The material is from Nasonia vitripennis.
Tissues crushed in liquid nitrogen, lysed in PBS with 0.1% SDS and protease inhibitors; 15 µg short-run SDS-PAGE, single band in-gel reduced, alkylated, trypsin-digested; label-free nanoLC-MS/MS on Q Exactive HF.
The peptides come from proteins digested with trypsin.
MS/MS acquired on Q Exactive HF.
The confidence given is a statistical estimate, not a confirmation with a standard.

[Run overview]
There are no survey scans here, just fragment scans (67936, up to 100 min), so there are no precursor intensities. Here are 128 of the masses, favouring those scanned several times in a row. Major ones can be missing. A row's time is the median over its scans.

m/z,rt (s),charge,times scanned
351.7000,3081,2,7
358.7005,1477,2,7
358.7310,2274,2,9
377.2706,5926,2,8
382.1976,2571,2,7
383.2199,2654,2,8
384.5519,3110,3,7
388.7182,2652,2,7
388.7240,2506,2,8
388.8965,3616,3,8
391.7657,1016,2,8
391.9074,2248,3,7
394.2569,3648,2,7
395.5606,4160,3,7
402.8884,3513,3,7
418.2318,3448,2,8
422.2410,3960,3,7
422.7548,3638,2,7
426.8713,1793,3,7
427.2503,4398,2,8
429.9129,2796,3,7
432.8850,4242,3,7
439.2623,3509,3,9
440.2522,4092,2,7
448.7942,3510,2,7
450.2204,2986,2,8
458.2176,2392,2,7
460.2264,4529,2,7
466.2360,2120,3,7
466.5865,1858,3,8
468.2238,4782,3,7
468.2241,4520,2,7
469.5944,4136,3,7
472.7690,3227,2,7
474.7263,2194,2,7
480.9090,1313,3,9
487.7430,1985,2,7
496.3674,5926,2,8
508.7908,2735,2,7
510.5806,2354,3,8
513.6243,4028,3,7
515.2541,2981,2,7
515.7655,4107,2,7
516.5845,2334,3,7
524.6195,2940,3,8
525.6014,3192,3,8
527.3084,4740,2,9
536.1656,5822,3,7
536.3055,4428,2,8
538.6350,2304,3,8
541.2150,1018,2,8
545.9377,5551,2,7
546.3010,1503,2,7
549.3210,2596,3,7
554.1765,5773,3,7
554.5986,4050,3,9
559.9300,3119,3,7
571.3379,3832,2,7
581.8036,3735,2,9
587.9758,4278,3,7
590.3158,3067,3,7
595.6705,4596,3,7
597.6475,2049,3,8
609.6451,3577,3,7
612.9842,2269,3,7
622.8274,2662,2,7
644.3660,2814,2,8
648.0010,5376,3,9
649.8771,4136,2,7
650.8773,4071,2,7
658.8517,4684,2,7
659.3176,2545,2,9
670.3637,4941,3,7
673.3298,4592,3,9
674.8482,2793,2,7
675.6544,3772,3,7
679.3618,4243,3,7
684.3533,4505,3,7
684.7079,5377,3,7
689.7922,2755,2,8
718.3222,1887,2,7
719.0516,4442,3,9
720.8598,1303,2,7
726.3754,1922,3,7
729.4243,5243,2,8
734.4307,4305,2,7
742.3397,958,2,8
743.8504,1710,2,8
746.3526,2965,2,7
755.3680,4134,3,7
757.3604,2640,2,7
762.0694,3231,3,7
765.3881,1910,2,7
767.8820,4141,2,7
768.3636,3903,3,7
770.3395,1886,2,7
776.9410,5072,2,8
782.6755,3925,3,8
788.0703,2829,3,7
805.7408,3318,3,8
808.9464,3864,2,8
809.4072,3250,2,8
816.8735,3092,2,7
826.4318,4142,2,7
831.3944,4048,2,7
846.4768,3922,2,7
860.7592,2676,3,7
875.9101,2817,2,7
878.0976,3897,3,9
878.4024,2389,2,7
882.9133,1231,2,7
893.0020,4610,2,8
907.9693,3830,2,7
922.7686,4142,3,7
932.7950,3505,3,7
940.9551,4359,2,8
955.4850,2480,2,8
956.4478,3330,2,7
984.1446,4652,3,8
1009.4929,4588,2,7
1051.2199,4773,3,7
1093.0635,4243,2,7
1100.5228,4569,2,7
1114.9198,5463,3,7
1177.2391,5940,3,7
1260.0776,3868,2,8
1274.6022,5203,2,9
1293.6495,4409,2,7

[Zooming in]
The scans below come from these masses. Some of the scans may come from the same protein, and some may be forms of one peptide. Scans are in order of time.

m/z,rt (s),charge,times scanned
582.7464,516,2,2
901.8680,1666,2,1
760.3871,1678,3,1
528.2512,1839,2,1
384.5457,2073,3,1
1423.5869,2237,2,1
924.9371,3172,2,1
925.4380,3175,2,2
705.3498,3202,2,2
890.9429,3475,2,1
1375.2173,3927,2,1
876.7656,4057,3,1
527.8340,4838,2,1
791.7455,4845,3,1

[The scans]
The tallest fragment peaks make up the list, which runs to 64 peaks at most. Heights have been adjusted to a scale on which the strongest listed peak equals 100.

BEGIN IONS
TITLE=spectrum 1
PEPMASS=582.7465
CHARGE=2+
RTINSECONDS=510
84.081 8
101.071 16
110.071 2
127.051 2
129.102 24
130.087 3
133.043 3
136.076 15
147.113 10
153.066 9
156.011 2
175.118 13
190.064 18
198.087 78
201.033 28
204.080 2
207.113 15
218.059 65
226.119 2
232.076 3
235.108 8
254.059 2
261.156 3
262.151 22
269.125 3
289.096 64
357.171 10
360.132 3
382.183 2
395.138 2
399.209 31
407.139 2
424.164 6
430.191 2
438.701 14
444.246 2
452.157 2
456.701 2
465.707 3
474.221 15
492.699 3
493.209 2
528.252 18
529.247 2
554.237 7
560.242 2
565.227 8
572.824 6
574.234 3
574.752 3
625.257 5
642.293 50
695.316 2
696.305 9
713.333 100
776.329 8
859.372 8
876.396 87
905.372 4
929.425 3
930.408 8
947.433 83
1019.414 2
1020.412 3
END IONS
Assignment: GC(+57.02)AYANEHSR, near certain
Source protein: Protein sleepless (100120607, A0A7M7GCA6)
Fragment matches: 110.071 [imm H], 133.043 [imm C(cam)], 136.076 [imm Y], 175.118 [y1], 190.064 [a2], 204.080 [int. C(+57.02)A-CO], 207.113 [int. AY-CO], 218.059 [b2], 232.076 [int. C(+57.02)A], 235.108 [int. AY], 262.151 [y2], 289.096 [b3], 357.171 [y6++], 382.183 [y3-NH3], 395.138 [int. C(+57.02)AY], 399.209 [y3], 424.164 [a4], 430.191 [y7-NH3++], 438.701 [y7++], 452.157 [b4], 465.707 [y8-NH3++], 474.221 [y8++], 528.252 [y4], 554.237 [y9++], 574.234 [prec-NH3++], 642.293 [y5], 695.316 [y6-H2O], 696.305 [y6-NH3], 713.333 [y6], 859.372 [y7-NH3], 876.396 [y7], 929.425 [y8-H2O], 930.408 [y8-NH3], 947.433 [y8]

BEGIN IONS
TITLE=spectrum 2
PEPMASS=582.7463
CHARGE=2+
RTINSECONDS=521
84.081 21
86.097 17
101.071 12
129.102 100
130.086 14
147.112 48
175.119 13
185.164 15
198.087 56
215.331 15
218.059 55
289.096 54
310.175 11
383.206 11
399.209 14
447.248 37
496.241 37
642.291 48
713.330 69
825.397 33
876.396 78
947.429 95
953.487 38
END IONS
The same precursor as scan 1 and at about the same time. Recurring here: scan 1's b2, b3, y1, y3, y5, y6, y7 and y8.
Assignment: GC(+57.02)AYANEHSR, near certain
Source protein: Protein sleepless (100120607, A0A7M7GCA6)
Fragment matches: 175.119 [y1], 218.059 [b2], 289.096 [b3], 399.209 [y3], 642.291 [y5], 713.330 [y6], 876.396 [y7], 947.429 [y8]

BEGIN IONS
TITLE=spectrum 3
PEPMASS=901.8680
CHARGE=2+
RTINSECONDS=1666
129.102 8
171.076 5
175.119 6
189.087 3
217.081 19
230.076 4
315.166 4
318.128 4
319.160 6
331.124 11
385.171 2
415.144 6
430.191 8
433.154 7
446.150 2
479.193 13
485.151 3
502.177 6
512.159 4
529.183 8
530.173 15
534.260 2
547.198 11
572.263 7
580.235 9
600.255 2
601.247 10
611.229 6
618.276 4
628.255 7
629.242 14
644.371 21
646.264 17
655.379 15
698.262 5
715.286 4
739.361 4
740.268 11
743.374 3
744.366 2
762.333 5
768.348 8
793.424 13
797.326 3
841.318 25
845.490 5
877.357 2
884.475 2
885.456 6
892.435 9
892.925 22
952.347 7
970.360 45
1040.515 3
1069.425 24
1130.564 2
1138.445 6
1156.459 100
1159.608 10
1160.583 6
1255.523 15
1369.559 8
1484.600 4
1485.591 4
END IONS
Assignment: TDTDNVSVETC(+57.02)TC(+57.02)GDK at M+1, near certain
Source protein: Protein sleepless (100120607, A0A7M7GCA6)
Fragment matches: 129.102 [y1-H2O], 189.087 [a2], 217.081 [b2], 230.076 [int. DN], 318.128 [b3], 319.160 [y3], 331.124 [int. TDN], 415.144 [b4-H2O], 430.191 [int. TDNV], 433.154 [b4], 446.150 [int. DTDN], 479.193 [y4], 529.183 [b5-H2O], 530.173 [b5-NH3], 547.198 [b5], 580.235 [y5], 628.255 [b6-H2O], 629.242 [b6-NH3], 646.264 [b6], 715.286 [b7-H2O], 740.268 [y6], 841.318 [y7], 952.347 [y8-H2O], 970.360 [y8], 1069.425 [y9], 1138.445 [y10-H2O], 1156.459 [y10], 1255.523 [y11], 1369.559 [y12], 1484.600 [y13], 1485.591 [y13 M+1]

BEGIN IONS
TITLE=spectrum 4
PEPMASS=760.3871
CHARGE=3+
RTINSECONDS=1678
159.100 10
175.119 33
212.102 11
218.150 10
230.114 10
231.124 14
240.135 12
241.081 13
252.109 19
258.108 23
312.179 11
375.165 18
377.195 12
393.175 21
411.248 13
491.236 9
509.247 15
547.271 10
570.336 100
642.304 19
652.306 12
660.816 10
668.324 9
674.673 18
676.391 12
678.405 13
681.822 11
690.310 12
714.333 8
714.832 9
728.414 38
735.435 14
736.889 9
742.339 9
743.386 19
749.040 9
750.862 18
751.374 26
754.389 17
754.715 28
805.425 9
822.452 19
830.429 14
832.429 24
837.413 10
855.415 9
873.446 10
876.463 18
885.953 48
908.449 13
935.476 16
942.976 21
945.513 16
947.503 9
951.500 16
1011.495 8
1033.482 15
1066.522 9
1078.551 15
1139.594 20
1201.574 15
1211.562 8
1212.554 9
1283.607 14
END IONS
Assignment: EKHNPNSPHVGHIFDPAVQR, near certain
Source protein: NADH dehydrogenase [ubiquinone] 1 beta subcomplex subunit 4 (A0A7M6UDG5)
Fragment matches: 175.119 [y1], 240.135 [b2-H2O], 377.195 [b3-H2O], 491.236 [b4-H2O], 509.247 [b4], 570.336 [y5], 674.673 [y18+++], 736.889 [y13++], 754.389 [prec-H2O+++], 754.715 [prec-NH3+++], 832.429 [y7], 855.415 [b15++], 885.953 [y16++], 942.976 [y17++], 945.513 [y8], 1011.495 [y18++], 1139.594 [y10]

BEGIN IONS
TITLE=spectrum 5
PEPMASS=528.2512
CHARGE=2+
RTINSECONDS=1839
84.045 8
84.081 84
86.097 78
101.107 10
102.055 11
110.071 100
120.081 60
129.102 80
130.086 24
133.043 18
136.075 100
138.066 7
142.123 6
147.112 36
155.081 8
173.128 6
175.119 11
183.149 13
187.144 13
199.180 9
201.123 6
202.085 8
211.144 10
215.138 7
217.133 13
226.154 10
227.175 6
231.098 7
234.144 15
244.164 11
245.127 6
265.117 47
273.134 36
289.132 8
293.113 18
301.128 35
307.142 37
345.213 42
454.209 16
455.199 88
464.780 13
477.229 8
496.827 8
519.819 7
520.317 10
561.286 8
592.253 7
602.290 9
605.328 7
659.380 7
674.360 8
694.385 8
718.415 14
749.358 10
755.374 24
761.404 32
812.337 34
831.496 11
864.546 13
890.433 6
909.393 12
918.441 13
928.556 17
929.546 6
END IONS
Assignment: HYSTLFC(+57.02)K, near certain
Source protein: NADH dehydrogenase [ubiquinone] 1 beta subcomplex subunit 4 (A0A7M6UDG5)
Fragment matches: 84.081 [imm K-NH3], 86.097 [imm L/I], 101.107 [imm K], 110.071 [imm H], 120.081 [imm F], 129.102 [y1-H2O], 130.086 [y1-NH3], 133.043 [imm C(cam)], 136.075 [imm Y], 147.112 [y1], 187.144 [int. TL-CO], 215.138 [int. TL], 273.134 [a2], 289.132 [y2-H2O], 301.128 [b2], 307.142 [y2], 454.209 [y3], 455.199 [b7++], 602.290 [b5], 749.358 [b6], 755.374 [y6], 909.393 [b7], 918.441 [y7]
Further peaks fit a co-eluting peptide: KPLILM(+15.99)TPK/2 at m/z 528.83, with 226.154 [b2], 244.164 [y2], 345.213 [y3], 605.328 [y5], 718.415 [y6], 831.496 [y7], 928.556 [y8]

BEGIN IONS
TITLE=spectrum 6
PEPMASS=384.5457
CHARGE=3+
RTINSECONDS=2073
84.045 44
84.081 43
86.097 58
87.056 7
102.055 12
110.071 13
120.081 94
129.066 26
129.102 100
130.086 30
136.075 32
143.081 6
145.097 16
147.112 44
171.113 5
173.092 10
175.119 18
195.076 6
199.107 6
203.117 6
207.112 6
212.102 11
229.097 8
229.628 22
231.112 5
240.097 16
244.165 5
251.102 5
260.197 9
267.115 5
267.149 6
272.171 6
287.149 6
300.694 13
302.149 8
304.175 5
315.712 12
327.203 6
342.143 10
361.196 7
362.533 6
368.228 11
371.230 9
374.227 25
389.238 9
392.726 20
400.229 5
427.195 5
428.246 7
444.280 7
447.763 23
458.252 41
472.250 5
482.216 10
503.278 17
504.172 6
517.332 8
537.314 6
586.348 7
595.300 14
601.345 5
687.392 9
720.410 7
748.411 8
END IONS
Assignment: EQFFRPTVK, near certain
Source protein: NADH dehydrogenase [ubiquinone] 1 beta subcomplex subunit 4 (A0A7M6UDG5)
Fragment matches: 84.045 [imm E-H2O], 84.081 [imm K-NH3], 102.055 [a1], 120.081 [imm F], 129.102 [y1-H2O], 130.086 [y1-NH3], 147.112 [y1], 240.097 [b2-H2O], 300.694 [y5++], 374.227 [y6++], 444.280 [y4], 447.763 [y7++], 503.278 [y8-NH3++]

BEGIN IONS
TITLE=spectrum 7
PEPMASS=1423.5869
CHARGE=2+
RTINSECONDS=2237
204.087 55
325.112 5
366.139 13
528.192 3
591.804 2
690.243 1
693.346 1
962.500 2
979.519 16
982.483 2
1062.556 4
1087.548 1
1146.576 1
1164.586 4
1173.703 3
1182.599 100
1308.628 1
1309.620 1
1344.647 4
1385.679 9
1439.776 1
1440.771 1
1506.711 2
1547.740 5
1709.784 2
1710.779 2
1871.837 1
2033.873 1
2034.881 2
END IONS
Assignment: no reliable match

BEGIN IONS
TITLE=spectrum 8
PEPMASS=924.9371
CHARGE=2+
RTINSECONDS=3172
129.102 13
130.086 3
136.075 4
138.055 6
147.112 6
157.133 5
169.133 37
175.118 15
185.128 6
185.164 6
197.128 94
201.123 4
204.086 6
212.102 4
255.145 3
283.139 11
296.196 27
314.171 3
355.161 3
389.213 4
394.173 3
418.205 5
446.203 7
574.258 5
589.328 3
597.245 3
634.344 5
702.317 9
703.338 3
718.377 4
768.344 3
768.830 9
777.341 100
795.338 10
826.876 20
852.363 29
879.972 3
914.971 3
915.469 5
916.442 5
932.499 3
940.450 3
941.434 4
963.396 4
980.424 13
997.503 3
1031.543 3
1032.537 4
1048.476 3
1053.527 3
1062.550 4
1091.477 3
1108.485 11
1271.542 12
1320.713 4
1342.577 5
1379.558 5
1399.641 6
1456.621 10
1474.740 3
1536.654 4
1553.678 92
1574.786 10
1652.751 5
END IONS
Assignment: PVVPGGAYQQGPTC(+57.02)FDR, near certain
Source protein: Reactive oxygen species modulator 1 (A0A7M7LQL1)
Fragment matches: 136.075 [imm Y], 169.133 [a2], 175.118 [y1], 197.128 [b2], 212.102 [int. PGG], 283.139 [int. QGP], 296.196 [b3], 446.203 [int. PGGAY], 574.258 [int. PGGAYQ], 597.245 [y4], 768.344 [y14-H2O++], 768.830 [y14-NH3++], 777.341 [y14++], 795.338 [y6], 826.876 [y15++], 852.363 [y7], 963.396 [y8-NH3], 980.424 [y8], 997.503 [b10], 1108.485 [y9], 1271.542 [y10], 1342.577 [y11], 1456.621 [y13], 1536.654 [y14-NH3], 1553.678 [y14], 1652.751 [y15]

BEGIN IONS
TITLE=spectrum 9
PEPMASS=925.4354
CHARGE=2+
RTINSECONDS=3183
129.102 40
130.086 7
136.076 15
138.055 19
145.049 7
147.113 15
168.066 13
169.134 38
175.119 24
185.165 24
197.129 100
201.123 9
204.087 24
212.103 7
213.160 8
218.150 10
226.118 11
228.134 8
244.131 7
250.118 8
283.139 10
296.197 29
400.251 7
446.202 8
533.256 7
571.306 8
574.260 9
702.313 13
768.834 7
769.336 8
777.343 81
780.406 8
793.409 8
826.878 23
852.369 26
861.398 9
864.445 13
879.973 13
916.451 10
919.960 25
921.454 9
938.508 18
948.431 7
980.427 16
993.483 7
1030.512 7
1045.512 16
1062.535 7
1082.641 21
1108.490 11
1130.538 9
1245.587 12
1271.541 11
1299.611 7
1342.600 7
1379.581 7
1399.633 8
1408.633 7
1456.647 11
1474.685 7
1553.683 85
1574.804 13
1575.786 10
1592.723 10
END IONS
Assignment: PVVPGGAYQQGPTC(+57.02)FDR at M+1, near certain
Source protein: Reactive oxygen species modulator 1 (A0A7M7LQL1)
Fragment matches: 136.076 [imm Y], 169.134 [a2], 175.119 [y1], 197.129 [b2], 212.103 [int. PGG], 283.139 [int. QGP], 296.197 [b3], 446.202 [int. PGGAY], 574.260 [int. PGGAYQ], 768.834 [y14-NH3++], 769.336 [y14-NH3++ M+1], 777.343 [y14++], 826.878 [y15++], 852.369 [y7], 980.427 [y8], 1108.490 [y9], 1271.541 [y10], 1342.600 [y11], 1456.647 [y13], 1553.683 [y14]

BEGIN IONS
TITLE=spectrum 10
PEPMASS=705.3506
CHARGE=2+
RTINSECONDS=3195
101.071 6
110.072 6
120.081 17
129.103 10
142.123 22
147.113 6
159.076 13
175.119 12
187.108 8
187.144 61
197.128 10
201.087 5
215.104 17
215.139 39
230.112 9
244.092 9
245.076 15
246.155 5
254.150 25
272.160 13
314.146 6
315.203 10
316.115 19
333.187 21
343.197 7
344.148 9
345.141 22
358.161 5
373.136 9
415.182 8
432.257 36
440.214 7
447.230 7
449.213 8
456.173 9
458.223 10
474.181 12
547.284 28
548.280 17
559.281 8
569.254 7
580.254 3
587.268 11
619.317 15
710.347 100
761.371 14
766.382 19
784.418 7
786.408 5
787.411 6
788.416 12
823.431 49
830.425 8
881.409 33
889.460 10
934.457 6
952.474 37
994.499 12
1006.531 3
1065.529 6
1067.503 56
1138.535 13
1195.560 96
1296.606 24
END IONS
Assignment: ITGADEIYDVSAR, near certain
Source protein: NADH dehydrogenase [ubiquinone] 1 beta subcomplex subunit 4 (A0A7M6UDG5)
Fragment matches: 159.076 [int. TG], 175.119 [y1], 187.108 [int. VS], 187.144 [a2], 197.128 [b2-H2O], 215.104 [int. DV], 215.139 [b2], 230.112 [int. TGA], 244.092 [int. GAD], 245.076 [int. DE], 246.155 [y2], 254.150 [b3-H2O], 272.160 [b3], 315.203 [a4], 316.115 [int. ADE], 333.187 [y3], 343.197 [b4], 345.141 [int. TGAD], 358.161 [int. DEI], 373.136 [int. GADE], 432.257 [y4], 440.214 [b5-H2O], 458.223 [b5], 547.284 [y5], 569.254 [b6-H2O], 587.268 [b6], 710.347 [y6], 823.431 [y7], 934.457 [y8-H2O], 952.474 [y8], 1067.503 [y9], 1138.535 [y10], 1195.560 [y11], 1296.606 [y12]

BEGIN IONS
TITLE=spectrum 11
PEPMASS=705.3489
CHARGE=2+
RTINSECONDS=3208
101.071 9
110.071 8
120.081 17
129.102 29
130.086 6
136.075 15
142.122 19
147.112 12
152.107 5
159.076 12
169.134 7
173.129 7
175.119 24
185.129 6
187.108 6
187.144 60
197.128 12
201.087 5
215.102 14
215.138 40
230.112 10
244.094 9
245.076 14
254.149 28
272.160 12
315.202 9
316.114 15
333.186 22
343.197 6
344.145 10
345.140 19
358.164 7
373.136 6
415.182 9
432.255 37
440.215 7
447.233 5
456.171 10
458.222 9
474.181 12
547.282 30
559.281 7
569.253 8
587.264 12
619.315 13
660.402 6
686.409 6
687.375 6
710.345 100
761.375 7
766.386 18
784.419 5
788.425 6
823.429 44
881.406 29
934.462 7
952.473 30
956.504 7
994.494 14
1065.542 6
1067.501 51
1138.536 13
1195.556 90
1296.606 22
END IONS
Same precursor as scan 10 and at about the same time. Recurring here: scan 10's y5, y6, y7, y8, y9, y10, y11 and y12.
Assignment: ITGADEIYDVSAR, near certain
Source protein: NADH dehydrogenase [ubiquinone] 1 beta subcomplex subunit 4 (A0A7M6UDG5)
Fragment matches: 136.075 [imm Y], 159.076 [int. TG], 175.119 [y1], 187.108 [int. VS], 187.144 [a2], 197.128 [b2-H2O], 215.102 [int. DV], 215.138 [b2], 230.112 [int. TGA], 244.094 [int. GAD], 245.076 [int. DE], 254.149 [b3-H2O], 272.160 [b3], 315.202 [a4], 316.114 [int. ADE], 333.186 [y3], 343.197 [b4], 345.140 [int. TGAD], 373.136 [int. GADE], 432.255 [y4], 440.215 [b5-H2O], 458.222 [b5], 547.282 [y5], 569.253 [b6-H2O], 587.264 [b6], 710.345 [y6], 823.429 [y7], 934.462 [y8-H2O], 952.473 [y8], 1067.501 [y9], 1138.536 [y10], 1195.556 [y11], 1296.606 [y12]

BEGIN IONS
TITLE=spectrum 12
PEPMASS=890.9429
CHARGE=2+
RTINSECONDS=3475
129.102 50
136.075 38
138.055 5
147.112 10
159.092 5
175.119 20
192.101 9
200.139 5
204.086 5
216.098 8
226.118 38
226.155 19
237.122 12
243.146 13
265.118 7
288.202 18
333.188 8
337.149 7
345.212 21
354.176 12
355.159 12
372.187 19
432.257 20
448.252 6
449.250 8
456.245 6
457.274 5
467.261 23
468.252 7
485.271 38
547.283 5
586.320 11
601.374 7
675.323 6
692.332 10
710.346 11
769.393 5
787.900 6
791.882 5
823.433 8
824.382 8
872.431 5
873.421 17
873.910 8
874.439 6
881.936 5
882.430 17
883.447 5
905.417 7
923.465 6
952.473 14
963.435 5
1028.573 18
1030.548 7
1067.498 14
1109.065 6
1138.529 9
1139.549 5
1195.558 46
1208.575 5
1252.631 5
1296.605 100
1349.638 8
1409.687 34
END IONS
Compared with scan 10, the neutral mass is about 371.18 Da heavier. Recurring here: scan 10's y5, y6, y7, y8, y9, y10, y11 and y12. Moved by the same mass: scan 10's b2 to 586.320 (b5 here).
Assignment: (+42.01)-SNKITGADEIYDVSAR, near certain
Source protein: NADH dehydrogenase [ubiquinone] 1 beta subcomplex subunit 4 (A0A7M6UDG5)
Fragment matches: 136.075 [imm Y], 175.119 [y1], 216.098 [a2], 243.146 [int. NK], 333.188 [y3], 354.176 [b3-H2O], 355.159 [b3-NH3], 372.187 [b3], 432.257 [y4], 457.274 [a4], 467.261 [b4-H2O], 485.271 [b4], 547.283 [y5], 586.320 [b5], 692.332 [y6-H2O], 710.346 [y6], 769.393 [y14++], 823.433 [y7], 881.936 [prec-H2O++], 882.430 [prec-NH3++], 952.473 [y8], 1067.498 [y9], 1138.529 [y10], 1195.558 [y11], 1296.605 [y12], 1409.687 [y13]

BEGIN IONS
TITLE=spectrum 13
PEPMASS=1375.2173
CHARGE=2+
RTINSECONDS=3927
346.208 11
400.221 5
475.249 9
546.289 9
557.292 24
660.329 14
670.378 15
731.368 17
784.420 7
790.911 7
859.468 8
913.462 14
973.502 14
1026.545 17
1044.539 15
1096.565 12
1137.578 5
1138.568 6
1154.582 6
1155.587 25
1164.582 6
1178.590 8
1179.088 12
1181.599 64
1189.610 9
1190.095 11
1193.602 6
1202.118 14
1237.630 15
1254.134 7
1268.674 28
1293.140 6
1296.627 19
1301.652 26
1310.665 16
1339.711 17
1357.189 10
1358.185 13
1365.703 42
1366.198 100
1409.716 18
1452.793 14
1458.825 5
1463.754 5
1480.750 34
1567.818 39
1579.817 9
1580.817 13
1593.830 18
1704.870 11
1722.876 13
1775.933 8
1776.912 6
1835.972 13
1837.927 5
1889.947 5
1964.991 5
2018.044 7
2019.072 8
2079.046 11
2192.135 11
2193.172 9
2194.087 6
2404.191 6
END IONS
Assignment: unidentified
Part of the spectrum fits: KLEADINELEIALDHANKANAEAQK/2 at m/z 1374.72, with 346.208 [y3], 475.249 [y4], 546.289 [y5], 557.292 [b5], 660.329 [y6], 670.378 [b6], 731.368 [y7], 784.420 [b7], 859.468 [y8], 913.462 [b8], 973.502 [y9], 1026.545 [b9], 1044.539 [y10], 1155.587 [b10], 1181.599 [y11], 1268.674 [b11], 1296.627 [y12], 1339.711 [b12], 1409.716 [y13], 1452.793 [b13], 1480.750 [y14], 1567.818 [b14], 1593.830 [y15], 1704.870 [b15], 1722.876 [y16], 1835.972 [y17], 1964.991 [y18], 2018.044 [b18], 2079.046 [y19], 2192.135 [y20]

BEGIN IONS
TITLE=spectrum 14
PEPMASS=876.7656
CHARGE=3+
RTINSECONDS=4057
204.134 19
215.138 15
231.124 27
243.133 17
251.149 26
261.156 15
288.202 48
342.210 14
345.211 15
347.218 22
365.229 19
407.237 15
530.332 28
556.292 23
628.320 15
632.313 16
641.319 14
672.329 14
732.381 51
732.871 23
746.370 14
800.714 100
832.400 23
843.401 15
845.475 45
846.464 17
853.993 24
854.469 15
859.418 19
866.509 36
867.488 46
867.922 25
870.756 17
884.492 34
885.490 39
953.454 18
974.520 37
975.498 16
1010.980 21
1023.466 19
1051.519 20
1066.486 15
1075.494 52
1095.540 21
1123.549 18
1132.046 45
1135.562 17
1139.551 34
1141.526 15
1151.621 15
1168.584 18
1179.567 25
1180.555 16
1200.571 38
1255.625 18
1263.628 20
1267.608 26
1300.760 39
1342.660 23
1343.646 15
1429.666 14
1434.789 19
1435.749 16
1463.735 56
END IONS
Assignment: not identified

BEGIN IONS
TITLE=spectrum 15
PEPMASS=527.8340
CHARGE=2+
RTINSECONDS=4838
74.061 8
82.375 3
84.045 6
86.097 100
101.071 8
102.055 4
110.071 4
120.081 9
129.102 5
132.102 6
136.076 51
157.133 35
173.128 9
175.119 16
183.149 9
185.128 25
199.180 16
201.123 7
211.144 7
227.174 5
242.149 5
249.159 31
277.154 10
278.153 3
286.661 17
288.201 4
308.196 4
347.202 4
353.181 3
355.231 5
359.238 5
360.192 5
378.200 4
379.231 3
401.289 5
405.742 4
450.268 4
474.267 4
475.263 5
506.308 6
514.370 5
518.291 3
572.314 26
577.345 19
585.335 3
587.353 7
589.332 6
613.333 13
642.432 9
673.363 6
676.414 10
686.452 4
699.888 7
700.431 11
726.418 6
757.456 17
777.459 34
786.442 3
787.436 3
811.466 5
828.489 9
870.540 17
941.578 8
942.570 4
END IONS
Assignment: LALDQLLIR, near certain
Source protein: Nucleoporin NUP188 (A0A7M7G7U3)
Fragment matches: 84.045 [imm Q-NH3], 86.097 [imm L/I], 101.071 [imm Q], 157.133 [a2], 175.119 [y1], 185.128 [b2], 288.201 [y2], 355.231 [int. QLL], 379.231 [y6++], 401.289 [y3], 514.370 [y4], 642.432 [y5], 757.456 [y6], 870.540 [y7], 941.578 [y8]
Further peaks fit a co-eluting peptide: YLTVAAIFR/2 at m/z 527.31, with 277.154 [b2], 378.200 [b3], 506.308 [y4], 577.345 [y5], 676.414 [y6], 777.459 [y7]

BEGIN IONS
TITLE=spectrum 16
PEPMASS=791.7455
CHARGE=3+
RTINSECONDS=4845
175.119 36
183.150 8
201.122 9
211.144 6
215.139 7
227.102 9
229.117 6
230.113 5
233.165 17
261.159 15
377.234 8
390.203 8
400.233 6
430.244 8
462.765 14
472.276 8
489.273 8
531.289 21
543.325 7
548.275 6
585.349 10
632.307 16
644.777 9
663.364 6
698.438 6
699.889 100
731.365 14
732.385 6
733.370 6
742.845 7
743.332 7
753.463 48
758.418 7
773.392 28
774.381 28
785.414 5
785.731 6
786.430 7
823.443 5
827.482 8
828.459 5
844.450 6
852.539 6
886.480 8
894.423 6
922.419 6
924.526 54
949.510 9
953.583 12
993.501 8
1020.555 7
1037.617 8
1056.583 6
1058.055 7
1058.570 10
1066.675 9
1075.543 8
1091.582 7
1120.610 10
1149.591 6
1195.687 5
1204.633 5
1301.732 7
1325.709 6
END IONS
Assignment: QEFSNYLTGHELTVPLLSAPR at M+1, toss-up; alternatively QEFSN(+0.98)YLTGHELTVPLLSAPR, long shot; alternatively Q(+0.98)EFSNYLTGHELTVPLLSAPR, long shot
A deamidated peptide is hard to tell from a heavier isotope of the unmodified one.
Source protein: Nucleoporin NUP188 (A0A7M7G7U3)
Fragment matches, assuming the first: 175.119 [y1], 230.113 [a2], 377.234 [y7++], 430.244 [y4], 543.325 [y5], 644.777 [b11-H2O++], 753.463 [y7], 785.414 [prec-H2O+++], 785.731 [prec-NH3+++], 852.539 [y8], 953.583 [y9], 1058.055 [y19++], 1066.675 [y10], 1195.687 [y11]

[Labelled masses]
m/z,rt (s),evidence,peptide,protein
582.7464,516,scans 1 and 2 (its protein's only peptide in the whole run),GC(+57.02)AYANEHSR,Protein sleepless (A0A7M7GCA6) (rests on one peptide)
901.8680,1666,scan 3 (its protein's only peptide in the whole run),TDTDNVSVETC(+57.02)TC(+57.02)GDK at M+1,Protein sleepless (A0A7M7GCA6) (rests on one peptide)
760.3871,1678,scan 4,EKHNPNSPHVGHIFDPAVQR,NADH dehydrogenase [ubiquinone] 1 beta subcomplex subunit 4 (A0A7M6UDG5)
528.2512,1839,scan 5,HYSTLFC(+57.02)K,NADH dehydrogenase [ubiquinone] 1 beta subcomplex subunit 4 (A0A7M6UDG5)
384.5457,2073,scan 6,EQFFRPTVK,NADH dehydrogenase [ubiquinone] 1 beta subcomplex subunit 4 (A0A7M6UDG5)
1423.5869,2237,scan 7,not assigned,-
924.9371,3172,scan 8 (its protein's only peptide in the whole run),PVVPGGAYQQGPTC(+57.02)FDR,Reactive oxygen species modulator 1 (A0A7M7LQL1) (rests on one peptide)
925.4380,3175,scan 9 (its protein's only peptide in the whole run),PVVPGGAYQQGPTC(+57.02)FDR at M+1,Reactive oxygen species modulator 1 (A0A7M7LQL1) (rests on one peptide)
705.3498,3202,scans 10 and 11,ITGADEIYDVSAR,NADH dehydrogenase [ubiquinone] 1 beta subcomplex subunit 4 (A0A7M6UDG5)
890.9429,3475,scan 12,(+42.01)-SNKITGADEIYDVSAR,NADH dehydrogenase [ubiquinone] 1 beta subcomplex subunit 4 (A0A7M6UDG5)
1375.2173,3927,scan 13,not assigned,-
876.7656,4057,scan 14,not assigned,-
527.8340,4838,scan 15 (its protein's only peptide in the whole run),LALDQLLIR,Nucleoporin NUP188 (A0A7M7G7U3) (rests on one peptide)
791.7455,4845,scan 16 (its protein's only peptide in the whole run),QEFSNYLTGHELTVPLLSAPR at M+1 (uncertain),Nucleoporin NUP188 (A0A7M7G7U3) (rests on one peptide)

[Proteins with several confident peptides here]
- Scans 1, 2 and 3: 2 peptides of Protein sleepless (100120607, A0A7M7GCA6). These scans cover residues 85-94 and 104-119 of its 152 residues.
- Scans 4, 5, 6, 10, 11 and 12: 5 peptides of NADH dehydrogenase [ubiquinone] 1 beta subcomplex subunit 4 (A0A7M6UDG5). These scans cover residues 2-17 and 39-75 of its 121 residues.
- Scans 15 and 16: 2 peptides of Nucleoporin NUP188 (A0A7M7G7U3). These scans cover residues 1146-1154 and 1727-1747 of its 1986 residues.